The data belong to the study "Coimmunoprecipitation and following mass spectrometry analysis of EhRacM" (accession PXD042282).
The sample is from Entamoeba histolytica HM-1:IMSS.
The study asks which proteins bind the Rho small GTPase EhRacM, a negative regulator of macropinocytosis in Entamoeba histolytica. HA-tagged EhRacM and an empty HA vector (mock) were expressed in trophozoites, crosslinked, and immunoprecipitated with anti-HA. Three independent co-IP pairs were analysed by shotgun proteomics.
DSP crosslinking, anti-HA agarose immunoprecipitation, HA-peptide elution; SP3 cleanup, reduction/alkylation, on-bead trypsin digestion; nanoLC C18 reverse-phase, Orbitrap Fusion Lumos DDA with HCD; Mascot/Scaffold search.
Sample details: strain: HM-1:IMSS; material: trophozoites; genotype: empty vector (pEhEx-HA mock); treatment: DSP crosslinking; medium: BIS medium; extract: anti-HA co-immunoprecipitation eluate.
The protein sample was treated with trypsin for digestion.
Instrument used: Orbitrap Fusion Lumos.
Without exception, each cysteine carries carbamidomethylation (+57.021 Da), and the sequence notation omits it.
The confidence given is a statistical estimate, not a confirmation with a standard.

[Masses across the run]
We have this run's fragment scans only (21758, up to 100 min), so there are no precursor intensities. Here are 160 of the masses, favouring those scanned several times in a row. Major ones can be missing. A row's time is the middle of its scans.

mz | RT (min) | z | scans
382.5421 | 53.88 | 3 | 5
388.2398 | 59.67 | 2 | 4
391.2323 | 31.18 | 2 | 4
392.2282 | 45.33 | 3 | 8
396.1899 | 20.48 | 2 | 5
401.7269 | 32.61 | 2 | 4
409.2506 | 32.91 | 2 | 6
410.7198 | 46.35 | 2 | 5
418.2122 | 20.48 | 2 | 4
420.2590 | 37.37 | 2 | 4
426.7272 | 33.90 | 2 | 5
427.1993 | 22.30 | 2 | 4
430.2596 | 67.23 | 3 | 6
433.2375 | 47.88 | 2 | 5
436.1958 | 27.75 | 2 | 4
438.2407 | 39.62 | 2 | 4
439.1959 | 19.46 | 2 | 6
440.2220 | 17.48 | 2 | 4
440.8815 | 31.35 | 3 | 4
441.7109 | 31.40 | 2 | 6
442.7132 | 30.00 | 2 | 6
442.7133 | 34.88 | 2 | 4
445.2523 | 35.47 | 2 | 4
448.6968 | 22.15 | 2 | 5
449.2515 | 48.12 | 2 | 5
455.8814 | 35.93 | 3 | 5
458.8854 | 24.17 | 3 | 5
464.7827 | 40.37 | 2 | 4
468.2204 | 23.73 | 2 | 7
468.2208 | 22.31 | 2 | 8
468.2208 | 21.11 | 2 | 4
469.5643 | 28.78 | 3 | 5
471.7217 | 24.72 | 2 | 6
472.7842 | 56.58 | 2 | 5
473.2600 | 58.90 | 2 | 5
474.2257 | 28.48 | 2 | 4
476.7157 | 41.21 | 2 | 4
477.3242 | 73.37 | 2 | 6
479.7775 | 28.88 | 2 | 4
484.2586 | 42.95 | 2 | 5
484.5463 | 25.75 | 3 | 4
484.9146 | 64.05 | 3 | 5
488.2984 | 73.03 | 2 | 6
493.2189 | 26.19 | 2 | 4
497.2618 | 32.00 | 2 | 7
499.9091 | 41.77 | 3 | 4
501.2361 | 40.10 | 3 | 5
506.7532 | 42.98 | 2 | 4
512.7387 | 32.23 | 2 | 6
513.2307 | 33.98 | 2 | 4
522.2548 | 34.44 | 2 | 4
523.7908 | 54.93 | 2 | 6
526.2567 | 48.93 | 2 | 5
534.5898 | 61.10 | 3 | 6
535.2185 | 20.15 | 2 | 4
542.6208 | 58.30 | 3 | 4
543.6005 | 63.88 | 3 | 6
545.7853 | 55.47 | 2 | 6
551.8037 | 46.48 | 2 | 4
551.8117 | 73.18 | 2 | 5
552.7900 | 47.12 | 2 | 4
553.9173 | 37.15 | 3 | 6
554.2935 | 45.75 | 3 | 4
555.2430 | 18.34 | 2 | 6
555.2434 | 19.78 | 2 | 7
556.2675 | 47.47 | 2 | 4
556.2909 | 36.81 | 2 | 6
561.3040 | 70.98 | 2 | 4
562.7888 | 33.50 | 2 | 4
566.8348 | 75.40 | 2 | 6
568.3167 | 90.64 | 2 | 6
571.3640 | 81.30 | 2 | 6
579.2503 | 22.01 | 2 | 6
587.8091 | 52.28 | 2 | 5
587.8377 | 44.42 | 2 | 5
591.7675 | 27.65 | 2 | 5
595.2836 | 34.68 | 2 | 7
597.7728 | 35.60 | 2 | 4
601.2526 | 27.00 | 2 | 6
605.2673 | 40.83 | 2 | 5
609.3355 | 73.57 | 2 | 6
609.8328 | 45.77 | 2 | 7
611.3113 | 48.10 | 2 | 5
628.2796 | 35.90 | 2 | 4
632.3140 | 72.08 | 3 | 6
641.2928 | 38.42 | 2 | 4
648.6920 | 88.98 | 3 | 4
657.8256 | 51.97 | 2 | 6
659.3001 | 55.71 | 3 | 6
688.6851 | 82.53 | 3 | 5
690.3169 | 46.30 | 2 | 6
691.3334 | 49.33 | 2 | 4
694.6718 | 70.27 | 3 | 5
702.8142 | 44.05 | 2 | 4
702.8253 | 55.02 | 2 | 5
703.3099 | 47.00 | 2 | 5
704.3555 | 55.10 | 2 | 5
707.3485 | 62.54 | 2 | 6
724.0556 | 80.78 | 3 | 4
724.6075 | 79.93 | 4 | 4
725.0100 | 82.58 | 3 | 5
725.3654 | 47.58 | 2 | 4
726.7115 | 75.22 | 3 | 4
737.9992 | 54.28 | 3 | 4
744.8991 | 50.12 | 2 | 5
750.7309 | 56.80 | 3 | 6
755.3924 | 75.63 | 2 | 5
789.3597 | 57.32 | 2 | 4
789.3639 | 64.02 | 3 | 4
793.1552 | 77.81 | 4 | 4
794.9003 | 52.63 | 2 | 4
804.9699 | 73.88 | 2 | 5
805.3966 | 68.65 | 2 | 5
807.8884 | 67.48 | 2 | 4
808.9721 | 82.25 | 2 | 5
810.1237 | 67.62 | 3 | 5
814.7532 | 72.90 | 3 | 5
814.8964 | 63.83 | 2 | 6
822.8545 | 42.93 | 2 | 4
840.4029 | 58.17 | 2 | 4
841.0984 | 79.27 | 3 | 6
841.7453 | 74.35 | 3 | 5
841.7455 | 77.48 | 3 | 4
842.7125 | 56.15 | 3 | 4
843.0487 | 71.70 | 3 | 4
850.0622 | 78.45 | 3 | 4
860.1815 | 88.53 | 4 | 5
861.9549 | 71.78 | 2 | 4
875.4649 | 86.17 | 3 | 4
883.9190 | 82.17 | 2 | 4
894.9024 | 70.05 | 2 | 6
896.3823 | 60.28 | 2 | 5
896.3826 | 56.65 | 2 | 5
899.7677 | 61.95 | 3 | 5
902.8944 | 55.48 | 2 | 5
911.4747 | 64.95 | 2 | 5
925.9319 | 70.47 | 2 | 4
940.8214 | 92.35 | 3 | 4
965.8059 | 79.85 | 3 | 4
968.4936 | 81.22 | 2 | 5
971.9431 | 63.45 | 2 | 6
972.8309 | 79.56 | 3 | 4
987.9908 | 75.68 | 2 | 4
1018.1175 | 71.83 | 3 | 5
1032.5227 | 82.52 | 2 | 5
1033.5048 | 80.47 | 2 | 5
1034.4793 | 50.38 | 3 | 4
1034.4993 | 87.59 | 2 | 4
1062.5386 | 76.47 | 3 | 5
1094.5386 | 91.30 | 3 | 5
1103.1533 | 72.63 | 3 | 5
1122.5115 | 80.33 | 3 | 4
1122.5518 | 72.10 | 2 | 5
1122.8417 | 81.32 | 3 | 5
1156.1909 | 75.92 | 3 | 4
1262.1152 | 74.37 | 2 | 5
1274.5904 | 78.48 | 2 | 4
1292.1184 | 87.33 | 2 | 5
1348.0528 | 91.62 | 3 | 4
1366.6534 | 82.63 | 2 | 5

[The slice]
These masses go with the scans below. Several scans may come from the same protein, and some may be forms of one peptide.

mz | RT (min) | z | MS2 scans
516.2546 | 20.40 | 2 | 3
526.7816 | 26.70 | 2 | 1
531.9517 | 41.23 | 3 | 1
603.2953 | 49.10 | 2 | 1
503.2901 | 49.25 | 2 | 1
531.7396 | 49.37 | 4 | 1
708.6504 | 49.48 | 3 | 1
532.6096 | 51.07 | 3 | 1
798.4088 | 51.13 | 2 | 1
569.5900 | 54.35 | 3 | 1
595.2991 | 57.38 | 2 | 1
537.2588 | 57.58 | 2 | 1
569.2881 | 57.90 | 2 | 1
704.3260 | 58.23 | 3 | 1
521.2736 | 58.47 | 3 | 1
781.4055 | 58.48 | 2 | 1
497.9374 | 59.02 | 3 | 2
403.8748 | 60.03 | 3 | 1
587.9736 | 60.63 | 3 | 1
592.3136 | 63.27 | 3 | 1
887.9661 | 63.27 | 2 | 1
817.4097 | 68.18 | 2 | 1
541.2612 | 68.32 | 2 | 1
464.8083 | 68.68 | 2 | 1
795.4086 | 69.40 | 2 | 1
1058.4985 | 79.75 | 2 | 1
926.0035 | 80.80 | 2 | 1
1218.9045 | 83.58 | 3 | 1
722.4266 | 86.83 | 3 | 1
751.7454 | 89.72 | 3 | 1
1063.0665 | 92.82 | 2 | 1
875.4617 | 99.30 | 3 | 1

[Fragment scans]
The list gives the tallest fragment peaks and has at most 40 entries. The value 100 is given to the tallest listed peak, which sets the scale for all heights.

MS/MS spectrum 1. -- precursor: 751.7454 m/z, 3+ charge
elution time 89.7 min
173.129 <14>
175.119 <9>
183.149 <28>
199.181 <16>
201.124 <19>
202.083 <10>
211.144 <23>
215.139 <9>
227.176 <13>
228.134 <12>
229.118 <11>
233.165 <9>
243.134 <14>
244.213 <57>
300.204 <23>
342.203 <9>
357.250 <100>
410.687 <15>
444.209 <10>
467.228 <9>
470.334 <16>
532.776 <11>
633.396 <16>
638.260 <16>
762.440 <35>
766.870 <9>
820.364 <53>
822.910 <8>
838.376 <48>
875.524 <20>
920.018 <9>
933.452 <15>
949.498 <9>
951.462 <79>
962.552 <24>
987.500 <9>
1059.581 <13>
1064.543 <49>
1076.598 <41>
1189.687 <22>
Explained peaks: 357.250: y3 +PLK | 470.334: y4 +L | 633.396: y5 +Y | 762.440: y6 +E | 875.524: y7 +I | 962.552: y8 +S | 1076.598: y9 +N | 1189.687: y10 +I | 638.260: b5 | 838.376: b7 +IS | 951.462: b8 +I | 1064.543: b9 +L | 532.776: b9^2+ | 1059.581: y9-NH3 | 820.364: b7-H2O | 410.687: b7-H2O^2+ | 933.452: b8-H2O | 467.228: b8-H2O^2+ | 173.129: int IS-CO | 183.149: int LP-CO | 199.181: int IL-CO | 201.124: int IS | 202.083: int NS | 211.144: int LP | 215.139: int IE-CO | 227.176: int IL | 228.134: int IN | 229.118: int DI | 243.134: int IE | 444.209: int NSIE
Shortlist: {"KCFSDISILINSIEYLPLK": "99%"}
Source protein: Cleavage and polyadenylation specificity factor subunit, putative (EHI_106110, C4M386)

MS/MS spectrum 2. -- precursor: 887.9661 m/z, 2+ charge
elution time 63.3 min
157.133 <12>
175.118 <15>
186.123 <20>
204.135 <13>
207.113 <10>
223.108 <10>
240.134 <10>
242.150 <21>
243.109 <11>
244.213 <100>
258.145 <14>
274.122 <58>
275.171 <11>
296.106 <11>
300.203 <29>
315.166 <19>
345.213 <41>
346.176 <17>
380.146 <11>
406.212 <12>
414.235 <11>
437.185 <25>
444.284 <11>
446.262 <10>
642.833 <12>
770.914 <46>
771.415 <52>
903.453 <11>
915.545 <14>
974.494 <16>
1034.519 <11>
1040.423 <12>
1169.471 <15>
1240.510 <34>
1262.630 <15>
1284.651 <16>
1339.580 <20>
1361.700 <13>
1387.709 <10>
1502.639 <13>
Explained peaks: 204.135: y2 +GK | 446.262: y4 +IE | 1034.519: y9 | 1262.630: y11 +DI | 1361.700: y12 +V | 186.123: b2 +GK | 315.166: b3 +E | 414.235: b4 +V
Shortlist: {"GKEVVDIECVSIIEGK": "90%"}
Source protein: Cleavage and polyadenylation specificity factor subunit, putative (EHI_106110, C4M386)

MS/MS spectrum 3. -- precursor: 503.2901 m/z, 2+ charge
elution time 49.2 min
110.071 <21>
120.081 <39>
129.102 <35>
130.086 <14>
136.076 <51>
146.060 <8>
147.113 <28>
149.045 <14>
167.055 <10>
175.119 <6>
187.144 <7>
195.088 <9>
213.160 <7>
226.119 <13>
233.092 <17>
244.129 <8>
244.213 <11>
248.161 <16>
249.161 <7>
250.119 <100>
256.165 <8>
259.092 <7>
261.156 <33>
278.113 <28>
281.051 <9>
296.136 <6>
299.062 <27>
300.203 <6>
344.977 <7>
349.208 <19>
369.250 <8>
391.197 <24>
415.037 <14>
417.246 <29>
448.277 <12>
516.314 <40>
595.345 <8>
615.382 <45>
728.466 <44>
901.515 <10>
Explained peaks: 147.113: y1 +K | 261.156: y2 +N | 417.246: y4 +GV | 516.314: y5 +V | 615.382: y6 +V | 728.466: y7 +L | 278.113: b2 +NY | 391.197: b3 +L | 129.102: y1-H2O | 130.086: y1-NH3 | 244.129: y2-NH3 | 250.119: a2 | 213.160: int LV | 256.165: int VVG | 369.250: int LVVG | 136.076: Imm-Y
Shortlist: {"NYLVVGVNK": "99%"}
Source protein: Cleavage and polyadenylation specificity factor subunit, putative (EHI_106110, C4M386)

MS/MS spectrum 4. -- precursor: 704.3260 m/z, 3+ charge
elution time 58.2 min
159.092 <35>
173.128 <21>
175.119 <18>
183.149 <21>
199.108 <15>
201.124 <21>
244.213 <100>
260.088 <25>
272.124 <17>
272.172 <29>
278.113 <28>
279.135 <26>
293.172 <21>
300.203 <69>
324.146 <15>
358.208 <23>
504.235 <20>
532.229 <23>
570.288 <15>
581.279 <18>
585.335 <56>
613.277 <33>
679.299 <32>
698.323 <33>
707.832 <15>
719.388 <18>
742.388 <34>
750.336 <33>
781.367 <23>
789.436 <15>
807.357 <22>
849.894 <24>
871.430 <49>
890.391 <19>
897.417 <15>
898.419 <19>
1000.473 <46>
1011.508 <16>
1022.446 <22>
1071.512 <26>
Explained peaks: 742.388: y5 | 871.430: y6 +E | 1000.473: y7 +E | 1071.512: y8 +A | 707.832: y12^2+ | 781.367: y13^2+ +F | 849.894: y14^2+ +H | 532.229: b4-H2O | 679.299: b5-H2O | 750.336: b6-H2O | 807.357: b7-H2O | 1022.446: b9-H2O | 199.108: a2 | 698.323: prec-H2O^3+ | 159.092: Imm-W
Shortlist: {"EPWHFAGTNAEEYRFEK": "90%"}
Source protein: Cleavage and polyadenylation specificity factor subunit, putative (EHI_106110, C4M386)

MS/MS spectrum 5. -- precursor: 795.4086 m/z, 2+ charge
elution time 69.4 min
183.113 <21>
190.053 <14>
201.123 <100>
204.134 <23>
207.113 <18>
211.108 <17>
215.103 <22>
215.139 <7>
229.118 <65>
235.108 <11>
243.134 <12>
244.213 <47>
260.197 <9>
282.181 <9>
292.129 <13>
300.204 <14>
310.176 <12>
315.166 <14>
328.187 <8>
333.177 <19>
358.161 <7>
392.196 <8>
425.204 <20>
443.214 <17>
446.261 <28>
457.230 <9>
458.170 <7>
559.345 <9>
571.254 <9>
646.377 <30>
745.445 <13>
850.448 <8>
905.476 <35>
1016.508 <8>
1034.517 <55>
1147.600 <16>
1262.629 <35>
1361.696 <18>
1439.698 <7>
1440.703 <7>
Against scan 2, the neutral mass is about 185.12 Da lighter. The peaks in common include that scan's y2, y4, y9, y11 and y12. Moved by the same mass: that scan's b4 to 229.118 (b2 here).
Explained peaks: 204.134: y2 +GK | 333.177: y3 +E | 446.261: y4 +I | 559.345: y5 +I | 646.377: y6 +S | 745.445: y7 +V | 905.476: y8 +C | 1034.517: y9 +E | 1147.600: y10 +I | 1262.629: y11 +D | 1361.696: y12 +V | 229.118: b2 +EV | 328.187: b3 +V | 443.214: b4 +D | 315.166: y3-H2O | 1016.508: y9-H2O | 211.108: b2-H2O | 310.176: b3-H2O | 425.204: b4-H2O | 201.123: a2 | 215.103: int VD | 215.139: int IE-CO | 243.134: int IE | 358.161: int DIE | 457.230: int VDIE
Shortlist: {"EVVDIECVSIIEGK": "99%"}
Source protein: Cleavage and polyadenylation specificity factor subunit, putative (EHI_106110, C4M386)

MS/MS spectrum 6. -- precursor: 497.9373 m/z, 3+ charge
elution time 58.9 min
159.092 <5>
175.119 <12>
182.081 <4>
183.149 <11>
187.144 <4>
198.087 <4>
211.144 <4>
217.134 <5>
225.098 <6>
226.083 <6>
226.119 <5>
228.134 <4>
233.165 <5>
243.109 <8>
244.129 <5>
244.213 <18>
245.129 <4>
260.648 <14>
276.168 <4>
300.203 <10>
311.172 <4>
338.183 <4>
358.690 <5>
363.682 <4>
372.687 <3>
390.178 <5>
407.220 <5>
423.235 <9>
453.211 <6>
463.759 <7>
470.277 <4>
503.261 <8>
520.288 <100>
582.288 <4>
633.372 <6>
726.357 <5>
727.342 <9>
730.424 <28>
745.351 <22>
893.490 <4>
Explained peaks: 175.119: y1 +R | 276.168: y2 +T | 423.235: y3 +F | 520.288: y4 +P | 260.648: y4^2+ | 633.372: y5 +L | 730.424: y6 +P | 893.490: y7 +Y | 243.109: b2 +QN | 503.261: y4-NH3 | 225.098: b2-H2O | 226.083: b2-NH3 | 338.183: b3-H2O | 453.211: b4-H2O | 582.288: b5-NH3 | 745.351: b6-NH3 | 372.687: b6-H2O^2+ | 183.149: int PL-CO | 211.144: int PL | 217.134: int PF-CO | 228.134: int NI | 244.129: int DK | 245.129: int PF
Shortlist: {"QNIDKYPLPFTR": "99%"}
Source protein: Cleavage and polyadenylation specificity factor subunit, putative (EHI_106110, C4M386)

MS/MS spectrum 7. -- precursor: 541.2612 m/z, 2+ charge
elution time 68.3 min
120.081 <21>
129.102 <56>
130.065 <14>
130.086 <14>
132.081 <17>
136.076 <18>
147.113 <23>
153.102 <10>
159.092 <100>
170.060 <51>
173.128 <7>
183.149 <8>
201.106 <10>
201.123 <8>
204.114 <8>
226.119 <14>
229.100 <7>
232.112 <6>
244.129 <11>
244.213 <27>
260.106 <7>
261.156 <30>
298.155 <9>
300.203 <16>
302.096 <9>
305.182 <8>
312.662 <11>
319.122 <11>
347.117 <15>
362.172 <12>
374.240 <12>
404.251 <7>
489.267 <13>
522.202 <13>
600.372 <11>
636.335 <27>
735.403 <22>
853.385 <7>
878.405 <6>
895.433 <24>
Explained peaks: 147.113: y1 +K | 261.156: y2 +N | 374.240: y3 +I | 489.267: y4 +D | 636.335: y5 +F | 735.403: y6 +V | 895.433: y7 +C | 347.117: b2 +WC | 129.102: y1-H2O | 130.086: y1-NH3 | 244.129: y2-NH3 | 878.405: y7-NH3 | 319.122: a2 | 232.112: int CV-CO | 260.106: int CV | 362.172: int VFD | 522.202: int CVFD | 120.081: Imm-F | 159.092: Imm-W
Shortlist: {"WCVFDINK": "99%"}
Source protein: Cleavage and polyadenylation specificity factor subunit, putative (EHI_106110, C4M386)

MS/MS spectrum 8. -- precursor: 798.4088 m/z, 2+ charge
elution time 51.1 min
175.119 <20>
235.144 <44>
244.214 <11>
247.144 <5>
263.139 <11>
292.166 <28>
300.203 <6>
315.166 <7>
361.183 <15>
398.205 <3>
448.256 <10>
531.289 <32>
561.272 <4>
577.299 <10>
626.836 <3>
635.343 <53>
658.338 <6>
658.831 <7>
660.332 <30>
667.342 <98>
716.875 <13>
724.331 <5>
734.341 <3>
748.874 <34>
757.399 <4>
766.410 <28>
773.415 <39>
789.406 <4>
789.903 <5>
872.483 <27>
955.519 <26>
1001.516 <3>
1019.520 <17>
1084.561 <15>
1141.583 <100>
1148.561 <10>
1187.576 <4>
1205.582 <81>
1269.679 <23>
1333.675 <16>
Explained peaks: 175.119: y1 +R | 361.183: y3 +GE | 531.289: y5 +GI | 660.332: y6 +E | 773.415: y7 +L | 872.483: y8 +V | 1019.520: y9 +M(+15.99) | 1148.561: y10 +E | 1205.582: y11 +G | 1333.675: y12 +K | 667.342: y12^2+ | 748.874: y13^2+ +Y | 263.139: b2 +VY | 448.256: b4 +KG | 577.299: b5 +E | 724.331: b6 +M(+15.99) | 955.519: y9-CH4SO | 1001.516: y9-H2O | 1084.561: y10-CH4SO | 1141.583: y11-CH4SO | 1187.576: y11-H2O | 1269.679: y12-CH4SO | 635.343: y12-CH4SO^2+ | 658.338: y12-H2O^2+ | 658.831: y12-NH3^2+ | 716.875: y13-CH4SO^2+ | 235.144: a2 | 766.410: prec-CH4SO^2+ | 789.406: prec-H2O^2+ | 292.166: int YK | 315.166: int KGE | 789.903: prec-H2O^2+ isotope
Shortlist: {"VYKGEM(+15.99)VLEGIGER": "99%"}
Source protein: Cleavage and polyadenylation specificity factor subunit, putative (EHI_106110, C4M386)

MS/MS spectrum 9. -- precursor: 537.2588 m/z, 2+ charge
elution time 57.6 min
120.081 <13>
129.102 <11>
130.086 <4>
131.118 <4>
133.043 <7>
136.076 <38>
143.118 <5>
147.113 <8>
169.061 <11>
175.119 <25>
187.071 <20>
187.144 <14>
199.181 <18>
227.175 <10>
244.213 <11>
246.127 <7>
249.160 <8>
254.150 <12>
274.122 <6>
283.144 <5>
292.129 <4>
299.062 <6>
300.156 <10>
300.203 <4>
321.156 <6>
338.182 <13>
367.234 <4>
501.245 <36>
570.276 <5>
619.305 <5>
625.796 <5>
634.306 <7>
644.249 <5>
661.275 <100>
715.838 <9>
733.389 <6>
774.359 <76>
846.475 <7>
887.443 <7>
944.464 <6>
Explained peaks: 175.119: y1 +R | 338.182: y2 +Y | 501.245: y3 +Y | 661.275: y4 +C | 774.359: y5 +L | 887.443: y6 +I | 944.464: y7 +G | 187.071: b2 +EG | 300.156: b3 +I | 321.156: y2-NH3 | 644.249: y4-NH3 | 169.061: b2-H2O | 199.181: int IL-CO | 227.175: int IL | 246.127: int LC-CO | 274.122: int LC | 133.043: Imm-C(cam) | 136.076: Imm-Y
Shortlist: {"EGILCYYR": "99%"}
Source protein: Cleavage and polyadenylation specificity factor subunit, putative (EHI_106110, C4M386)

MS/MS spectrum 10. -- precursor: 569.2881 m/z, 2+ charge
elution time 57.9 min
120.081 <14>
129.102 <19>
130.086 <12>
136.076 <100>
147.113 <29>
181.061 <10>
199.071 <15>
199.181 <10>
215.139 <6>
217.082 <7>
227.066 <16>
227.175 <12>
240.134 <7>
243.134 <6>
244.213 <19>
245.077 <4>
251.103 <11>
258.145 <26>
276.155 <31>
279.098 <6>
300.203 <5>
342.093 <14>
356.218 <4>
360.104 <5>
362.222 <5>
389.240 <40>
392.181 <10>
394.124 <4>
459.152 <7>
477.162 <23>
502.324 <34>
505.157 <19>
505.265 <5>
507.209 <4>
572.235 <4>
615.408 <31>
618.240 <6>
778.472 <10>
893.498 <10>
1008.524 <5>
Explained peaks: 147.113: y1 +K | 276.155: y2 +E | 389.240: y3 +I | 502.324: y4 +I | 615.408: y5 +L | 778.472: y6 +Y | 893.498: y7 +D | 1008.524: y8 +D | 245.077: b2 +ED | 360.104: b3 +D | 129.102: y1-H2O | 130.086: y1-NH3 | 258.145: y2-H2O | 227.066: b2-H2O | 342.093: b3-H2O | 505.157: b4-H2O | 618.240: b5-H2O | 217.082: a2 | 199.181: int LI-CO | 215.139: int IE-CO | 227.175: int LI | 243.134: int IE | 251.103: int DY-CO | 279.098: int DY | 356.218: int IIE | 392.181: int DYL | 394.124: int DDY | 505.265: int DYLI | 507.209: int DDYL | 136.076: Imm-Y
Shortlist: {"EDDYLIIEK": "99%"}
Source protein: Cleavage and polyadenylation specificity factor subunit, putative (EHI_106110, C4M386)

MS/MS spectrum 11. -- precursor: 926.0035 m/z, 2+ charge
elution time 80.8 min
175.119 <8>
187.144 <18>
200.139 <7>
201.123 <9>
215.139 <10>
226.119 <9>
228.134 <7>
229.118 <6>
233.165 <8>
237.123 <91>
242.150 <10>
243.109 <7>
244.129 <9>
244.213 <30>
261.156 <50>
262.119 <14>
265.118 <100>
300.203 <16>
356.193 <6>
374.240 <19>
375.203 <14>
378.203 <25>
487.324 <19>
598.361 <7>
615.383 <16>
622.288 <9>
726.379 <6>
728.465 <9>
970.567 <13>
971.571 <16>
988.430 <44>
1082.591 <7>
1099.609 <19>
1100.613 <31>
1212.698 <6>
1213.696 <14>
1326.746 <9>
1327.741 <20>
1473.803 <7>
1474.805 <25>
Explained peaks: 261.156: y2 +NK | 374.240: y3 +I | 487.324: y4 +L | 615.383: y5 +Q | 728.465: y6 +I | 970.567: y8 +NQ | 1099.609: y9 +E | 1212.698: y10 +I | 1326.746: y11 +N | 1473.803: y12 +F | 265.118: b2 +TY | 378.203: b3 +I | 244.129: y2-NH3 | 598.361: y5-NH3 | 1082.591: y9-NH3 | 622.288: b5-NH3 | 237.123: a2 | 200.139: int NI-CO | 228.134: int NI | 242.150: int QI | 243.109: int NQ | 262.119: int FN | 356.193: int NQI | 375.203: int IFN
Shortlist: {"TYIFNIENQIQLINK": "99%"}
Source protein: Cleavage and polyadenylation specificity factor subunit, putative (EHI_106110, C4M386)

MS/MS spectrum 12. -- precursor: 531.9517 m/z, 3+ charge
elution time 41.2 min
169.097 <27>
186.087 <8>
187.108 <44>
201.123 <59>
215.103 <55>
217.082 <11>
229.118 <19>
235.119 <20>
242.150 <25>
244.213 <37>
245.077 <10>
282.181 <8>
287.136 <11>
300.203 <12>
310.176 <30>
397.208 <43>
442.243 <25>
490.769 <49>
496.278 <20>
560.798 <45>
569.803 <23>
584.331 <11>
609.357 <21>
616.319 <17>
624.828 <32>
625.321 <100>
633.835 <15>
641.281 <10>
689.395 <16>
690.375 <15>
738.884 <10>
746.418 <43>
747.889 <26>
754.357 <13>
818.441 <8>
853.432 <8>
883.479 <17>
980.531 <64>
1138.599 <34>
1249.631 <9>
Explained peaks: 310.176: y2 +YK | 397.208: y3 +S | 496.278: y4 +V | 609.357: y5 +L | 746.418: y6 +H | 883.479: y7 +H | 442.243: y7^2+ | 980.531: y8 +P | 490.769: y8^2+ | 1138.599: y10 +GT | 569.803: y10^2+ | 633.835: y11^2+ +Q | 690.375: y12^2+ +I | 747.889: y13^2+ +D | 215.103: b2 +VD | 560.798: y10-H2O^2+ | 1249.631: y11-NH3 | 624.828: y11-H2O^2+ | 625.321: y11-NH3^2+ | 738.884: y13-H2O^2+ | 187.108: a2 | 186.087: int QG | 201.123: int DI-CO | 229.118: int DI | 235.119: int PH | 242.150: int IQ | 287.136: int QGT | 584.331: int PHHLV
Shortlist: {"VDIQGTPHHLVSYK": "99%"}
Source protein: Cleavage and polyadenylation specificity factor subunit, putative (EHI_106110, C4M386)

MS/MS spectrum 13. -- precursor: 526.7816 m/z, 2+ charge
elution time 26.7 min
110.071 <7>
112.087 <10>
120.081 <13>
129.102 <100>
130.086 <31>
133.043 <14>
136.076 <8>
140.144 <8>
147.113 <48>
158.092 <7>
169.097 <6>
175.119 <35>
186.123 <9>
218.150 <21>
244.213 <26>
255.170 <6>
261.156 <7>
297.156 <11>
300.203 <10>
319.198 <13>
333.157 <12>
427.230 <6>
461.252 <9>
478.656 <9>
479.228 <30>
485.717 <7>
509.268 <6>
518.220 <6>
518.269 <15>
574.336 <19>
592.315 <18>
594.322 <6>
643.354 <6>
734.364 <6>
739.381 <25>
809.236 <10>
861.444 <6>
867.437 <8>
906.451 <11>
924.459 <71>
Explained peaks: 147.113: y1 +K | 218.150: y2 +A | 319.198: y3 +T | 479.228: y4 +C | 592.315: y5 +I | 739.381: y6 +F | 867.437: y7 +Q | 924.459: y8 +G | 186.123: b2 +KG | 461.252: b4 +QF | 574.336: b5 +I | 734.364: b6 +C | 906.451: b8 +TA | 129.102: y1-H2O | 130.086: y1-NH3 | 169.097: b2-NH3 | 297.156: b3-NH3 | 518.269: prec-NH3^2+ | 333.157: int GQF | 120.081: Imm-F | 133.043: Imm-C(cam)
Shortlist: {"KGQFICTAK": "99%"}
Source protein: Cleavage and polyadenylation specificity factor subunit, putative (EHI_106110, C4M386)

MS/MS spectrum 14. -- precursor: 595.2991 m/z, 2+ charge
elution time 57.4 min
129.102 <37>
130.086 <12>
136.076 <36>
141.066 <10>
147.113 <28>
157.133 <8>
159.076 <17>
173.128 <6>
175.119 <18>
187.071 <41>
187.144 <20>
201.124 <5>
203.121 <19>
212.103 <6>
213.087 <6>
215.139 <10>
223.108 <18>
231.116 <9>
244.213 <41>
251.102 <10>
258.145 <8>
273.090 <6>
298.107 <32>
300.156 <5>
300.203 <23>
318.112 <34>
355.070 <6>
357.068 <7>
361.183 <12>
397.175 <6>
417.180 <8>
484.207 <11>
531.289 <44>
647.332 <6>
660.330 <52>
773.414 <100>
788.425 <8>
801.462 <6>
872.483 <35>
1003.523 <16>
Against scan 8, the neutral mass is about 406.22 Da lighter. Shared peaks include scan 8's y1, y3, y5, y6, y7 and y8. Shifted by that mass: that scan's b6 to 318.112 (b3 here).
Explained peaks: 175.119: y1 +R | 361.183: y3 +GE | 531.289: y5 +GI | 660.330: y6 +E | 773.414: y7 +L | 872.483: y8 +V | 1003.523: y9 +M | 187.071: b2 +GE | 318.112: b3 +M | 417.180: b4 +V | 159.076: a2 | 203.121: int MV-CO | 231.116: int MV | 300.156: int LEG
Shortlist: {"GEMVLEGIGER": "99%"}
Source protein: Cleavage and polyadenylation specificity factor subunit, putative (EHI_106110, C4M386)

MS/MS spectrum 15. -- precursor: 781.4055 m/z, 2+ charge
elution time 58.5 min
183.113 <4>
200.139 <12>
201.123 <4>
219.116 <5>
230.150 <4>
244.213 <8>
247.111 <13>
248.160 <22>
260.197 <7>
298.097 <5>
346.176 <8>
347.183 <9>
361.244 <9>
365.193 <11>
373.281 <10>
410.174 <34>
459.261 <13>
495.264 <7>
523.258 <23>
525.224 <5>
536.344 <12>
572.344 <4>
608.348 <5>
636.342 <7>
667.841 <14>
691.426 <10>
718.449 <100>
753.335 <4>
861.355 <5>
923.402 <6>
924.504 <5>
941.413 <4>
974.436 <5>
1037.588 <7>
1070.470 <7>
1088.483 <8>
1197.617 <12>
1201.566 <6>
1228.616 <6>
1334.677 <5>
Explained peaks: 248.160: y2 +TK | 361.244: y3 +I | 924.504: y8 | 1037.588: y9 +I | 1197.617: y10 +C | 1334.677: y11 +H | 667.841: y11^2+ | 365.193: b3 +NIH | 525.224: b4 +C | 753.335: b6 +ID | 941.413: b8 +ST | 1088.483: b9 +F | 1201.566: b10 +I | 230.150: y2-H2O | 347.183: b3-H2O | 923.402: b8-H2O | 1070.470: b9-H2O | 200.139: a2
Shortlist: {"NIHCIDSTFIITK": "99%"}
Source protein: Cleavage and polyadenylation specificity factor subunit, putative (EHI_106110, C4M386)

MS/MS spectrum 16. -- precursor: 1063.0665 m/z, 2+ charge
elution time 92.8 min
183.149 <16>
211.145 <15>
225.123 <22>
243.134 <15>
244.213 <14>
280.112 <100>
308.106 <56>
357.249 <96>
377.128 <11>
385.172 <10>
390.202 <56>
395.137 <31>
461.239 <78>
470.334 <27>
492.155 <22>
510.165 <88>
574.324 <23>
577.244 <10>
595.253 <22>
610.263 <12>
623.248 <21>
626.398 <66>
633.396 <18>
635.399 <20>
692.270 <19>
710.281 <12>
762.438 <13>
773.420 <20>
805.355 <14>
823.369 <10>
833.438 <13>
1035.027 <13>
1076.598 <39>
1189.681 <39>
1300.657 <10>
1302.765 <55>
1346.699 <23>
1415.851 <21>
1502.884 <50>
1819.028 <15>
Relative to scan 1, the neutral mass is about 128.10 Da lighter. Shared peaks include that scan's y3, y4, y5, y6, y9 and y10. Moved by the same mass: scan 1's b5 to 510.165 (b4 here), b7 to 710.281 (b6 here), b8 to 823.369 (b7 here).
Explained peaks: 357.249: y3 +PLK | 470.334: y4 +L | 633.396: y5 +Y | 762.438: y6 +E | 1076.598: y9 +NSI | 1189.681: y10 +I | 1302.765: y11 +L | 1415.851: y12 +I | 1502.884: y13 +S | 308.106: b2 +CF | 395.137: b3 +S | 510.165: b4 +D | 623.248: b5 +I | 710.281: b6 +S | 823.369: b7 +I | 377.128: b3-H2O | 492.155: b4-H2O | 692.270: b6-H2O | 805.355: b7-H2O | 280.112: a2 | 595.253: a5 | 183.149: int LP-CO | 211.145: int LP | 225.123: int IE-H2O | 243.134: int IE
Shortlist: {"CFSDISILINSIEYLPLK": "99%"}
Source protein: Cleavage and polyadenylation specificity factor subunit, putative (EHI_106110, C4M386)

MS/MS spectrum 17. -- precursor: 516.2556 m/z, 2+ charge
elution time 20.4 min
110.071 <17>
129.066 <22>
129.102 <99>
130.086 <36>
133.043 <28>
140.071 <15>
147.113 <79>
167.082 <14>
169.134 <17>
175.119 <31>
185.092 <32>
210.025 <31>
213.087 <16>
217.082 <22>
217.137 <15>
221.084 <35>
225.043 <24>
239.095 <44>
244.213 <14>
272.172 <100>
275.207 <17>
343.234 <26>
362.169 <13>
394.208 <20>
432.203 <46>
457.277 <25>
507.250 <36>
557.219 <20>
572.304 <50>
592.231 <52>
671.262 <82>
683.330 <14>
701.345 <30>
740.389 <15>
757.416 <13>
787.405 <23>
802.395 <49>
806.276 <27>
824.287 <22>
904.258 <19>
Explained peaks: 147.113: y1 +K | 343.234: y3 +PV | 457.277: y4 +N | 572.304: y5 +D | 701.345: y6 +E | 802.395: y7 +T | 129.102: y1-H2O | 130.086: y1-NH3 | 683.330: y6-H2O | 213.087: b2-NH3 | 557.219: b5-H2O | 671.262: b6-H2O | 507.250: prec-H2O^2+
Shortlist: {"QTTEDNPVK": "99%"}
Source protein: Cleavage and polyadenylation specificity factor subunit, putative (EHI_106110, C4M386)

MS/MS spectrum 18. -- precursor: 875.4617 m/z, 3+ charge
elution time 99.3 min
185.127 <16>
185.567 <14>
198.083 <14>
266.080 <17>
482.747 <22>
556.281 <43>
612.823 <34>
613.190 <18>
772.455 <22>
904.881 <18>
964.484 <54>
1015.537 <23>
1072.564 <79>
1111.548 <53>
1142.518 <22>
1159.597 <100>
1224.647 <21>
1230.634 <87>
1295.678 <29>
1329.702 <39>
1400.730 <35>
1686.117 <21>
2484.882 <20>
Explained peaks: 772.455: y6 | 1015.537: y8 +NE | 1072.564: y9 +G | 1159.597: y10 +S | 1230.634: y11 +A | 1329.702: y12 +V | 1400.730: y13 +A | 964.484: b10 | 482.747: b10^2+ | 1111.548: b11 +F | 556.281: b11^2+ | 1224.647: b12 +L | 612.823: b12^2+ | 1295.678: b13 +A | 185.127: int LA
Shortlist: {"SVHAVNEIGGFLAVASGNELELIER": "90%"}
Source protein: Cleavage and polyadenylation specificity factor subunit, putative (EHI_106110, C4M386)

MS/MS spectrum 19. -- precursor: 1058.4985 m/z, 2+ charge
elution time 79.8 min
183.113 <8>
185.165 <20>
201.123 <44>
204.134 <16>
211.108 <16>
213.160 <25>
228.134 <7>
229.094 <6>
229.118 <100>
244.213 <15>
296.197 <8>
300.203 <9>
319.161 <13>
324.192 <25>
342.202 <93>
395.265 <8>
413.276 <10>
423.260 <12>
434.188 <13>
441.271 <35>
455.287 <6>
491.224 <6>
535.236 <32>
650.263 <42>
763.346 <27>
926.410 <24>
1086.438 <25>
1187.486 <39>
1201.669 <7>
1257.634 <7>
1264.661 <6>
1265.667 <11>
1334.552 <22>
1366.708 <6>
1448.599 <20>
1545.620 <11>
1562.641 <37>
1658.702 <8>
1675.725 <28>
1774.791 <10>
Explained peaks: 204.134: y2 +GK | 319.161: y3 +D | 434.188: y4 +D | 535.236: y5 +T | 650.263: y6 +D | 763.346: y7 +L | 926.410: y8 +Y | 1086.438: y9 +C | 1187.486: y10 +T | 1334.552: y11 +F | 1448.599: y12 +N | 1562.641: y13 +N | 1675.725: y14 +L | 1774.791: y15 +V | 229.118: b2 +EV | 342.202: b3 +I | 441.271: b4 +V | 1545.620: y13-NH3 | 1658.702: y14-NH3 | 211.108: b2-H2O | 324.192: b3-H2O | 423.260: b4-H2O | 201.123: a2 | 413.276: a4 | 185.165: int VI-CO | 213.160: int VI | 228.134: int LN | 229.094: int NN
Shortlist: {"EVIVLNNFTCYLDTDDGK": "99%"}
Source protein: Cleavage and polyadenylation specificity factor subunit, putative (EHI_106110, C4M386)

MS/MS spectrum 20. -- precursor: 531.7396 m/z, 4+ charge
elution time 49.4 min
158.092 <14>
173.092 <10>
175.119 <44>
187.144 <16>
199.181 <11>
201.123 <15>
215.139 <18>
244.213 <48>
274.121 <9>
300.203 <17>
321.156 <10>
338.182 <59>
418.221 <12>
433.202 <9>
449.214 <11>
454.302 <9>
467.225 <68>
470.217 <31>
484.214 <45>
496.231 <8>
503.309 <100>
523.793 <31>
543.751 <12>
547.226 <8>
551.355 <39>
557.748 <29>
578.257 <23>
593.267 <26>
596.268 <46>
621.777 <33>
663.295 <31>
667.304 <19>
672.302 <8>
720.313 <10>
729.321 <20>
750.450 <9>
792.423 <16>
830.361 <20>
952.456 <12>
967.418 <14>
Explained peaks: 175.119: y1 +R | 338.182: y2 +Y | 467.225: y3 +E | 596.268: y4 +E | 667.304: y5 +A | 470.217: y8^2+ +GTN | 547.226: b4 | 274.121: b4^2+ | 830.361: b6 +PW | 967.418: b7 +H | 484.214: b7^2+ | 557.748: b8^2+ +F | 593.267: b9^2+ +A | 621.777: b10^2+ +G | 672.302: b11^2+ +T | 729.321: b12^2+ +N | 158.092: y1-NH3 | 321.156: y2-NH3 | 449.214: y3-H2O | 578.257: y4-H2O | 663.295: b11-H2O^2+ | 720.313: b12-H2O^2+
Shortlist: {"M(+15.99)NREPWHFAGTNAEEYR": "99%"}
Source protein: Cleavage and polyadenylation specificity factor subunit, putative (EHI_106110, C4M386)

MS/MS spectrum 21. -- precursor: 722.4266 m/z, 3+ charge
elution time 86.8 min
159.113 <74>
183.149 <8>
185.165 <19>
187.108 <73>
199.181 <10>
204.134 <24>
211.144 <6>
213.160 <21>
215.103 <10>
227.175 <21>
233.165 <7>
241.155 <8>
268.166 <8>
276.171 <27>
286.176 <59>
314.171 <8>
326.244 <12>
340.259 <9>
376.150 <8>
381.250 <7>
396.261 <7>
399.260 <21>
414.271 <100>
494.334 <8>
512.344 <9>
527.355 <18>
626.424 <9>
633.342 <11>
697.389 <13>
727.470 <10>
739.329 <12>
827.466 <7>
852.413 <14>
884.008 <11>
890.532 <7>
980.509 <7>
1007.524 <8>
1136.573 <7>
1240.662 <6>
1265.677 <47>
Explained peaks: 204.134: y2 +GK | 159.113: y3^2+ +L | 414.271: y4 +P | 527.355: y5 +I | 626.424: y6 +V | 727.470: y7 +T | 890.532: y8 +Y | 1265.677: y11 +PYD | 633.342: y11^2+ | 697.389: y12^2+ +K | 827.466: y14^2+ +LF | 884.008: y15^2+ +L | 187.108: b2 +SV | 286.176: b3 +V | 399.260: b4 +L | 512.344: b5 +L | 396.261: y4-H2O | 268.166: b3-H2O | 381.250: b4-H2O | 494.334: b5-H2O | 183.149: int IP-CO | 185.165: int VL-CO | 199.181: int LL-CO | 211.144: int IP | 213.160: int VL | 227.175: int LL | 276.171: int FK | 326.244: int VLL | 340.259: int LLL | 376.150: int PYD | 739.329: int PYDYTV
Shortlist: {"SVVLLLFKPYDYTVIPLGK": "99%"}
Source protein: Cleavage and polyadenylation specificity factor subunit, putative (EHI_106110, C4M386)

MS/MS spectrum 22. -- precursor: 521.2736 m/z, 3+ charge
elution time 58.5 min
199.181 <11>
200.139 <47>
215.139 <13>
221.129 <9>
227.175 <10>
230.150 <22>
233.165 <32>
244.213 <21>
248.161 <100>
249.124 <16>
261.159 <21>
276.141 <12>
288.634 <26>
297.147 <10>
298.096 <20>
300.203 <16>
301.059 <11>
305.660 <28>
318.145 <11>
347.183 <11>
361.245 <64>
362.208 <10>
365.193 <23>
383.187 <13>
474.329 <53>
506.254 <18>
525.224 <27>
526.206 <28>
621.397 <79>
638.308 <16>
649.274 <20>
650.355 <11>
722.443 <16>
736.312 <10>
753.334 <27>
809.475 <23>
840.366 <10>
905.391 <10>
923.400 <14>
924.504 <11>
The same neutral mass as scan 15, at another charge and at about the same time. Shared peaks include that scan's b3, b4, b6, y2, y3 and y8.
Explained peaks: 248.161: y2 +TK | 361.245: y3 +I | 474.329: y4 +I | 621.397: y5 +F | 722.443: y6 +T | 809.475: y7 +S | 924.504: y8 +D | 365.193: b3 +NIH | 525.224: b4 +C | 638.308: b5 +I | 753.334: b6 +D | 840.366: b7 +S | 230.150: y2-H2O | 347.183: b3-H2O | 736.312: b6-NH3 | 923.400: b8-H2O | 200.139: a2 | 199.181: int II-CO | 215.139: int IT | 221.129: int TF-CO | 227.175: int II | 233.165: int FI-CO | 249.124: int TF | 261.159: int FI | 298.096: int HC | 362.208: int TFI | 526.206: int HCID
Shortlist: {"NIHCIDSTFIITK": "99%"}
Source protein: Cleavage and polyadenylation specificity factor subunit, putative (EHI_106110, C4M386)

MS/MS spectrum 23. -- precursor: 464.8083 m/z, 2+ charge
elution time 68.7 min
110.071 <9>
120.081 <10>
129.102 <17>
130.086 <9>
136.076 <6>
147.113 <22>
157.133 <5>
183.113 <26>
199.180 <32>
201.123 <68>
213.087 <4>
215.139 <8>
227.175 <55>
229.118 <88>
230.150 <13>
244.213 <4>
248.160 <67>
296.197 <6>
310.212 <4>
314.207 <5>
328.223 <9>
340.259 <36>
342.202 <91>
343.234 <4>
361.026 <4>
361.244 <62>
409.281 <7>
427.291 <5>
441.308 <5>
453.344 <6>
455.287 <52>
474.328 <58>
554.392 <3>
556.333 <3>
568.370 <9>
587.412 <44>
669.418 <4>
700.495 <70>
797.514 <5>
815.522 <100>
Explained peaks: 147.113: y1 +K | 248.160: y2 +T | 361.244: y3 +I | 474.328: y4 +I | 587.412: y5 +I | 700.495: y6 +L | 815.522: y7 +D | 229.118: b2 +ID | 342.202: b3 +L | 455.287: b4 +I | 568.370: b5 +I | 129.102: y1-H2O | 130.086: y1-NH3 | 230.150: y2-H2O | 343.234: y3-H2O | 797.514: y7-H2O | 201.123: a2 | 314.207: a3 | 427.291: a4 | 199.180: int LI-CO | 215.139: int IT | 227.175: int LI | 310.212: int IIT-H2O | 328.223: int IIT | 340.259: int LII | 441.308: int IIIT | 453.344: int LIII
Shortlist: {"IDLIIITK": "98%"}
Source protein: Cleavage and polyadenylation specificity factor subunit, putative (EHI_106110, C4M386)

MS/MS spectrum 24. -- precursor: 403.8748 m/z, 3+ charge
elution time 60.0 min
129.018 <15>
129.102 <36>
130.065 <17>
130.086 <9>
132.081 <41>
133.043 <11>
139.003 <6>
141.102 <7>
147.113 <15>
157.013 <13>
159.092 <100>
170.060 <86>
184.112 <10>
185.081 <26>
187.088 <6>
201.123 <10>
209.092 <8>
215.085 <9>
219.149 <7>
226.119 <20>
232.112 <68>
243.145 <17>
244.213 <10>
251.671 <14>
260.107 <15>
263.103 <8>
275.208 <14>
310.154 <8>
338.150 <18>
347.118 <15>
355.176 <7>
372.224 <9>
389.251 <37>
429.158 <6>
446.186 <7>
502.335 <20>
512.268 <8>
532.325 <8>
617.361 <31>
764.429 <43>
Compared with scan 7, this peptide measures about 128.09 Da heavier. The peaks in common include scan 7's b2 and y1. Moved by the same mass: scan 7's y2 to 389.251 (y3 here), y3 to 502.335 (y4 here), y4 to 617.361 (y5 here), y5 to 764.429 (y6 here).
Explained peaks: 147.113: y1 +K | 275.208: y2 +K | 389.251: y3 +N | 502.335: y4 +I | 251.671: y4^2+ | 617.361: y5 +D | 764.429: y6 +F | 512.268: y8^2+ +CV | 347.118: b2 +WC | 446.186: b3 +V | 129.102: y1-H2O | 130.086: y1-NH3 | 372.224: y3-NH3 | 133.043: Imm-C(cam) | 159.092: Imm-W
Shortlist: {"WCVFDINKK": "99%"}
Source protein: Cleavage and polyadenylation specificity factor subunit, putative (EHI_106110, C4M386)

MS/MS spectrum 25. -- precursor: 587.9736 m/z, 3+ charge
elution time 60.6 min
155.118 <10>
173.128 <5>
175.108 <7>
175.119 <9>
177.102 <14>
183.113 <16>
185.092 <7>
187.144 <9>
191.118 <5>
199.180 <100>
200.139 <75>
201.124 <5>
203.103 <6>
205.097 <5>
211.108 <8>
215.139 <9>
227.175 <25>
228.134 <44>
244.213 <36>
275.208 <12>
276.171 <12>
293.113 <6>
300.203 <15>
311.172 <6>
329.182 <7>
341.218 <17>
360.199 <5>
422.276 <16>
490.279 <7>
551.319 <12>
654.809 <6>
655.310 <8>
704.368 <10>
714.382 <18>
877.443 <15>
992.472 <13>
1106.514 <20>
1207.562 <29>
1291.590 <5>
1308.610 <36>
Explained peaks: 275.208: y2 +KK | 422.276: y3 +F | 551.319: y4 +E | 714.382: y5 +Y | 877.443: y6 +Y | 992.472: y7 +D | 1106.514: y8 +N | 1207.562: y9 +T | 1308.610: y10 +T | 654.809: y10^2+ | 227.175: b2 +II | 341.218: b3 +N | 1291.590: y10-NH3 | 199.180: a2 | 175.108: int TT-CO | 185.092: int TT-H2O | 187.144: int LT-CO | 200.139: int IN-CO | 203.103: int TT | 215.139: int LT | 228.134: int IN | 276.171: int FK | 293.113: int YE | 311.172: int NLT-H2O | 329.182: int NLT | 655.310: y10^2+ isotope
Shortlist: {"IINLTTNDYYEFKK": "99%"}
Source protein: Cleavage and polyadenylation specificity factor subunit, putative (EHI_106110, C4M386)

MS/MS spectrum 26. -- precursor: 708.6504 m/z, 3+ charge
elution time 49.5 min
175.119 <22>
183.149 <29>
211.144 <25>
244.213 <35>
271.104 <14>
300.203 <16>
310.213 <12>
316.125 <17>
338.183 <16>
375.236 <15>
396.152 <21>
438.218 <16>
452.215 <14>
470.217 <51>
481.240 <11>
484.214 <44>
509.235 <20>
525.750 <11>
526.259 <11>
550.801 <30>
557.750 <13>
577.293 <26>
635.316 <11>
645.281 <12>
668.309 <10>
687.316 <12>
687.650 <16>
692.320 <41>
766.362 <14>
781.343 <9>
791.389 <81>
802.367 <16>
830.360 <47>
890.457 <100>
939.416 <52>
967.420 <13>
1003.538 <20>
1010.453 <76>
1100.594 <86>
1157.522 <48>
The same neutral mass as scan 20, in a different charge state and at about the same time. Recurring here: scan 20's b6, b7, b7^2+, b8^2+, y1, y2 and y8^2+.
Explained peaks: 175.119: y1 +R | 338.183: y2 +Y | 781.343: y6 | 939.416: y8 +GT | 470.217: y8^2+ | 1010.453: y9 +A | 1157.522: y10 +F | 830.360: b6 | 967.420: b7 +H | 484.214: b7^2+ | 557.750: b8^2+ +F | 766.362: b6-CH4SO | 802.367: a6 | 687.316: prec-CH4SO^3+ | 687.650: prec-CH4SO^3+ isotope
Shortlist: {"M(+15.99)NREPWHFAGTNAEEYR": "90%"}
Source protein: Cleavage and polyadenylation specificity factor subunit, putative (EHI_106110, C4M386)

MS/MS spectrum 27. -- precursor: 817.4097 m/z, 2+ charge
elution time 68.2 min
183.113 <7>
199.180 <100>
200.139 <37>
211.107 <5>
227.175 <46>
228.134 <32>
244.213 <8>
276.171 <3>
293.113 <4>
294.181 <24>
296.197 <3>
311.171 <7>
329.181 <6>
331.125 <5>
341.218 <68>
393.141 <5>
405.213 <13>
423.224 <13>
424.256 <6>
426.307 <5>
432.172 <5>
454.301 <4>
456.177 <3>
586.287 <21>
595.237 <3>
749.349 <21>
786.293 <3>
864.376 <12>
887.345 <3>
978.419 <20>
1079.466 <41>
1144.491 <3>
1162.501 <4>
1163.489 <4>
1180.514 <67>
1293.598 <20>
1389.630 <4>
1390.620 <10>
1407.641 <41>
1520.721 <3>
Compared with scan 25, the neutral mass is about 128.09 Da lighter. Recurring here: scan 25's b2 and b3. Moved by the same mass: that scan's y3 to 294.181 (y2 here), y4 to 423.224 (y3 here), y5 to 586.287 (y4 here), y6 to 749.349 (y5 here), y7 to 864.376 (y6 here).
Explained peaks: 294.181: y2 +FK | 423.224: y3 +E | 586.287: y4 +Y | 749.349: y5 +Y | 864.376: y6 +D | 978.419: y7 +N | 1079.466: y8 +T | 1180.514: y9 +T | 1293.598: y10 +L | 1407.641: y11 +N | 1520.721: y12 +I | 227.175: b2 +II | 341.218: b3 +N | 454.301: b4 +L | 276.171: y2-H2O | 405.213: y3-H2O | 1162.501: y9-H2O | 1163.489: y9-NH3 | 1389.630: y11-H2O | 1390.620: y11-NH3 | 199.180: a2 | 426.307: a4 | 200.139: int IN-CO | 228.134: int IN | 293.113: int YE | 311.171: int NLT-H2O | 329.181: int NLT | 331.125: int TND | 393.141: int NDY | 432.172: int TTND | 456.177: int YYE
Shortlist: {"IINLTTNDYYEFK": "99%"}
Source protein: Cleavage and polyadenylation specificity factor subunit, putative (EHI_106110, C4M386)

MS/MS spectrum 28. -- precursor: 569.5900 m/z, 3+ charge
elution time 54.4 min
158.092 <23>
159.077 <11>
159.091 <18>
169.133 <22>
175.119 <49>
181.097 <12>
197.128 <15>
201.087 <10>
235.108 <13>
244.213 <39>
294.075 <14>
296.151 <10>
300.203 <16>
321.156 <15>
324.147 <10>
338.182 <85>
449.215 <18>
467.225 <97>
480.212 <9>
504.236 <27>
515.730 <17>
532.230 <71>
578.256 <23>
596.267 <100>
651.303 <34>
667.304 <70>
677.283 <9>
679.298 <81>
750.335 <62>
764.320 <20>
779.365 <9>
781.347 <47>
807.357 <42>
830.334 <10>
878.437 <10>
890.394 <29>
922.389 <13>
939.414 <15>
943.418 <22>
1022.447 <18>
Relative to scan 4, this peptide measures about 404.21 Da lighter. Moved by the same mass: that scan's y5 to 338.182 (y2 here), y6 to 467.225 (y3 here), y7 to 596.267 (y4 here), y8 to 667.304 (y5 here).
Explained peaks: 175.119: y1 +R | 338.182: y2 +Y | 467.225: y3 +E | 596.267: y4 +E | 667.304: y5 +A | 781.347: y6 +N | 939.414: y8 +GT | 158.092: y1-NH3 | 321.156: y2-NH3 | 449.215: y3-H2O | 578.256: y4-H2O | 764.320: y6-NH3 | 922.389: y8-NH3 | 532.230: b4-H2O | 679.298: b5-H2O | 750.335: b6-H2O | 807.357: b7-H2O | 1022.447: b9-H2O | 159.077: int GT | 201.087: int AE | 296.151: int WH-CO | 324.147: int WH | 159.091: Imm-W
Shortlist: {"EPWHFAGTNAEEYR": "99%"}
Source protein: Cleavage and polyadenylation specificity factor subunit, putative (EHI_106110, C4M386)

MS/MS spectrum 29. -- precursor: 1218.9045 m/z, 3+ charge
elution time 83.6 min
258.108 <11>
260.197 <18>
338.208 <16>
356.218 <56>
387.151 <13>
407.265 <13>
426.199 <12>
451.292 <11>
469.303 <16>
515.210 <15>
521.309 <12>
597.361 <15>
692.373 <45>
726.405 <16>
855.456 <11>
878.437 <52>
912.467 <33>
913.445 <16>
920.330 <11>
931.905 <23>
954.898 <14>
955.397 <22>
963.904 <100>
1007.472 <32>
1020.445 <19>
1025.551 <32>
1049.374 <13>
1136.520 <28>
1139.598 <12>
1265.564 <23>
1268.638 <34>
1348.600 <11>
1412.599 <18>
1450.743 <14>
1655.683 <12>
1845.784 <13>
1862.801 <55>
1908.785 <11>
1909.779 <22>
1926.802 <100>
Explained peaks: 260.197: y2 +IK | 407.265: y3 +F | 521.309: y4 +N | 692.373: y6 +GN | 878.437: y8 +GE | 1007.472: y9 +E | 1136.520: y10 +E | 1265.564: y11 +E | 1412.599: y12 +M(+15.99) | 1655.683: y14 +NE | 1926.802: y17 +PSS | 963.904: y17^2+ | 1020.445: y18^2+ +L | 356.218: b3 +EII | 469.303: b4 +I | 597.361: b5 +Q | 726.405: b6 +E | 912.467: b8 +EG | 1025.551: b9 +I | 1139.598: b10 +N | 1268.638: b11 +E | 1348.600: y12-CH4SO | 1862.801: y17-CH4SO | 1908.785: y17-H2O | 1909.779: y17-NH3 | 931.905: y17-CH4SO^2+ | 954.898: y17-H2O^2+ | 955.397: y17-NH3^2+ | 338.208: b3-H2O | 451.292: b4-H2O | 1450.743: b13-H2O | 258.108: int QE | 387.151: int QEE | 515.210: int PSSNE
Shortlist: {"EIIIQEEGINELSFLPSSNEM(+15.99)EEEGEGNNFIK": "99%"}
Source protein: Cleavage and polyadenylation specificity factor subunit, putative (EHI_106110, C4M386)

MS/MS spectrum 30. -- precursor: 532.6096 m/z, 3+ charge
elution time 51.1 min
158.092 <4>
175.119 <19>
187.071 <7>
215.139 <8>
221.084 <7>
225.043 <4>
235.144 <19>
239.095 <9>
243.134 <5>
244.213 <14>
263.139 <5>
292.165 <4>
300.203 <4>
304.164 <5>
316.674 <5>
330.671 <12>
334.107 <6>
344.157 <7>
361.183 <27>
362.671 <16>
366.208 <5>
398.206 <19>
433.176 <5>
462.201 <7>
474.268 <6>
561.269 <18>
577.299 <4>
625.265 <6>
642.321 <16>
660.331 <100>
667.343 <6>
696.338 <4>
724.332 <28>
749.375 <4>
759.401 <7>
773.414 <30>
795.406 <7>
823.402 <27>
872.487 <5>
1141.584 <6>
The same neutral mass as scan 8, in a different charge state and at about the same time. Shared peaks include that scan's b5, b6, y1, y3, y6, y7, y8 and y12^2+.
Explained peaks: 175.119: y1 +R | 304.164: y2 +E | 361.183: y3 +G | 474.268: y4 +I | 660.331: y6 +EG | 330.671: y6^2+ | 773.414: y7 +L | 872.487: y8 +V | 667.343: y12^2+ | 263.139: b2 +VY | 577.299: b5 +KGE | 724.332: b6 +M(+15.99) | 362.671: b6^2+ | 823.402: b7 +V | 158.092: y1-NH3 | 344.157: y3-NH3 | 642.321: y6-H2O | 1141.584: y11-CH4SO | 759.401: b7-CH4SO | 235.144: a2 | 696.338: a6 | 795.406: a7 | 187.071: int GE | 215.139: int LE-CO | 243.134: int LE | 292.165: int YK | 334.107: int GEM(+15.99) | 433.176: int GEM(+15.99)V | 462.201: int KGEM(+15.99)
Shortlist: {"VYKGEM(+15.99)VLEGIGER": "99%"}
Source protein: Cleavage and polyadenylation specificity factor subunit, putative (EHI_106110, C4M386)

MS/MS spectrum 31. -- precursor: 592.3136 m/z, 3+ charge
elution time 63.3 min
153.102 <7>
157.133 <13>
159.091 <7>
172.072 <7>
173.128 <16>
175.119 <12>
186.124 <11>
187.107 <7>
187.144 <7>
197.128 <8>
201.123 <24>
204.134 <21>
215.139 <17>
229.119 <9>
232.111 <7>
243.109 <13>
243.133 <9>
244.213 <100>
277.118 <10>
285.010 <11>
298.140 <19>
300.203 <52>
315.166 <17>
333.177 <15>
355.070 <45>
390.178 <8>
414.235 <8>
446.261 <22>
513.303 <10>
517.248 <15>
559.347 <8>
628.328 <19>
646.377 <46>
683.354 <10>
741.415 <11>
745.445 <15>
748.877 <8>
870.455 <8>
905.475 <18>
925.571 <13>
The same neutral mass as scan 2, at another charge and at about the same time. Shared peaks include scan 2's b2, b3, b4, y2 and y4.
Explained peaks: 204.134: y2 +GK | 333.177: y3 +E | 446.261: y4 +I | 559.347: y5 +I | 646.377: y6 +S | 745.445: y7 +V | 905.475: y8 +C | 186.124: b2 +GK | 315.166: b3 +E | 414.235: b4 +V | 513.303: b5 +V | 628.328: b6 +D | 741.415: b7 +I | 870.455: b8 +E | 187.107: y2-NH3 | 298.140: b3-NH3
Shortlist: {"GKEVVDIECVSIIEGK": "99%"}
Source protein: Cleavage and polyadenylation specificity factor subunit, putative (EHI_106110, C4M386)

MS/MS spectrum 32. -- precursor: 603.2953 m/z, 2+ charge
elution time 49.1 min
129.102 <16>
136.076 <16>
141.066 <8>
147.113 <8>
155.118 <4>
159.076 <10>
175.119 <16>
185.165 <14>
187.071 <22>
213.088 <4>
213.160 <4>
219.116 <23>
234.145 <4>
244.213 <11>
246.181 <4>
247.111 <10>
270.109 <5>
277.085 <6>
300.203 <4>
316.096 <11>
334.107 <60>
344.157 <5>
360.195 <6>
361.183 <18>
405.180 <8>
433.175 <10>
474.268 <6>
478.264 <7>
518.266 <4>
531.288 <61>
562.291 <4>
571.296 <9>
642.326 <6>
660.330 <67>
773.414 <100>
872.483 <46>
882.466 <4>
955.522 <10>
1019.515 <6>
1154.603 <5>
Against scan 14, this peptide measures about 15.99 Da heavier. Shared peaks include scan 14's b2, y1, y3, y5, y6, y7 and y8. Shifted by that mass: scan 14's b3 to 334.107, b4 to 433.175, y9 to 1019.515.
Explained peaks: 175.119: y1 +R | 361.183: y3 +GE | 474.268: y4 +I | 531.288: y5 +G | 660.330: y6 +E | 773.414: y7 +L | 872.483: y8 +V | 1019.515: y9 +M(+15.99) | 187.071: b2 +GE | 334.107: b3 +M(+15.99) | 433.175: b4 +V | 344.157: y3-NH3 | 642.326: y6-H2O | 955.522: y9-CH4SO | 270.109: b3-CH4SO | 316.096: b3-H2O | 159.076: a2 | 405.180: a4 | 571.296: prec-CH4SO^2+ | 185.165: int VL-CO | 213.160: int VL | 219.116: int M(+15.99)V-CO | 247.111: int M(+15.99)V | 277.085: int EM(+15.99) | 360.195: int M(+15.99)VL
Shortlist: {"GEM(+15.99)VLEGIGER": "99%"}
Source protein: Cleavage and polyadenylation specificity factor subunit, putative (EHI_106110, C4M386)

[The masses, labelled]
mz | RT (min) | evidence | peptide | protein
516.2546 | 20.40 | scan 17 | QTTEDNPVK | Cleavage and polyadenylation specificity factor subunit, putative (C4M386)
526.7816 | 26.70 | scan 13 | KGQFICTAK | Cleavage and polyadenylation specificity factor subunit, putative (C4M386)
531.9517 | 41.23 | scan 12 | VDIQGTPHHLVSYK | Cleavage and polyadenylation specificity factor subunit, putative (C4M386)
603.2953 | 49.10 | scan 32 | GEM(+15.99)VLEGIGER | Cleavage and polyadenylation specificity factor subunit, putative (C4M386)
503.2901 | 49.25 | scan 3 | NYLVVGVNK | Cleavage and polyadenylation specificity factor subunit, putative (C4M386)
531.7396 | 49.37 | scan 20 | M(+15.99)NREPWHFAGTNAEEYR | Cleavage and polyadenylation specificity factor subunit, putative (C4M386)
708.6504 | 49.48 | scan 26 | M(+15.99)NREPWHFAGTNAEEYR | Cleavage and polyadenylation specificity factor subunit, putative (C4M386)
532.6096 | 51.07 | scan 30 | VYKGEM(+15.99)VLEGIGER | Cleavage and polyadenylation specificity factor subunit, putative (C4M386)
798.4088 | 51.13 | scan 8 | VYKGEM(+15.99)VLEGIGER | Cleavage and polyadenylation specificity factor subunit, putative (C4M386)
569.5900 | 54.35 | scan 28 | EPWHFAGTNAEEYR | Cleavage and polyadenylation specificity factor subunit, putative (C4M386)
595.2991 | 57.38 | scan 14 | GEMVLEGIGER | Cleavage and polyadenylation specificity factor subunit, putative (C4M386)
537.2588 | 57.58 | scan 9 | EGILCYYR | Cleavage and polyadenylation specificity factor subunit, putative (C4M386)
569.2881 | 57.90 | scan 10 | EDDYLIIEK | Cleavage and polyadenylation specificity factor subunit, putative (C4M386)
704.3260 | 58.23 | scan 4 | EPWHFAGTNAEEYRFEK | Cleavage and polyadenylation specificity factor subunit, putative (C4M386)
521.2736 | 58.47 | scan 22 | NIHCIDSTFIITK | Cleavage and polyadenylation specificity factor subunit, putative (C4M386)
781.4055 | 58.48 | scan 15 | NIHCIDSTFIITK | Cleavage and polyadenylation specificity factor subunit, putative (C4M386)
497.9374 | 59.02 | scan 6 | QNIDKYPLPFTR | Cleavage and polyadenylation specificity factor subunit, putative (C4M386)
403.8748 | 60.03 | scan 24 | WCVFDINKK | Cleavage and polyadenylation specificity factor subunit, putative (C4M386)
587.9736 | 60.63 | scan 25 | IINLTTNDYYEFKK | Cleavage and polyadenylation specificity factor subunit, putative (C4M386)
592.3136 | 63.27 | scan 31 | GKEVVDIECVSIIEGK | Cleavage and polyadenylation specificity factor subunit, putative (C4M386)
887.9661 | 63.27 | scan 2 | GKEVVDIECVSIIEGK | Cleavage and polyadenylation specificity factor subunit, putative (C4M386)
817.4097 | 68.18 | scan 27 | IINLTTNDYYEFK | Cleavage and polyadenylation specificity factor subunit, putative (C4M386)
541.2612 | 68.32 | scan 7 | WCVFDINK | Cleavage and polyadenylation specificity factor subunit, putative (C4M386)
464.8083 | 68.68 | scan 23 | IDLIIITK | Cleavage and polyadenylation specificity factor subunit, putative (C4M386)
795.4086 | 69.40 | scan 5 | EVVDIECVSIIEGK | Cleavage and polyadenylation specificity factor subunit, putative (C4M386)
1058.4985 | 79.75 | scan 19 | EVIVLNNFTCYLDTDDGK | Cleavage and polyadenylation specificity factor subunit, putative (C4M386)
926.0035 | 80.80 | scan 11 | TYIFNIENQIQLINK | Cleavage and polyadenylation specificity factor subunit, putative (C4M386)
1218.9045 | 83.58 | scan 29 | EIIIQEEGINELSFLPSSNEM(+15.99)EEEGEGNNFIK | Cleavage and polyadenylation specificity factor subunit, putative (C4M386)
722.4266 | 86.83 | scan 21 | SVVLLLFKPYDYTVIPLGK | Cleavage and polyadenylation specificity factor subunit, putative (C4M386)
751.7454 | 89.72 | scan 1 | KCFSDISILINSIEYLPLK | Cleavage and polyadenylation specificity factor subunit, putative (C4M386)
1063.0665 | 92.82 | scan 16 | CFSDISILINSIEYLPLK | Cleavage and polyadenylation specificity factor subunit, putative (C4M386)
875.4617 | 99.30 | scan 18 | SVHAVNEIGGFLAVASGNELELIER | Cleavage and polyadenylation specificity factor subunit, putative (C4M386)

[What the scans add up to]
- Scans 1, 2, 3, 4, 5, 6, 7, 8, 9, 10, 11, 12, 13, 14, 15, 16, 17, 18, 19, 20, 21, 22, 23, 24, 25, 26, 27, 28, 29, 30, 31 and 32: 27 peptides of Cleavage and polyadenylation specificity factor subunit, putative (EHI_106110, C4M386). These scans cover residues 520-528, 533-573, 579-592, 604-635, 702-719, 727-752, 804-825, 837-854, 857-871, 878-902, 911-929, 950-968, 972-984 and 1070-1089 of its 1150 residues.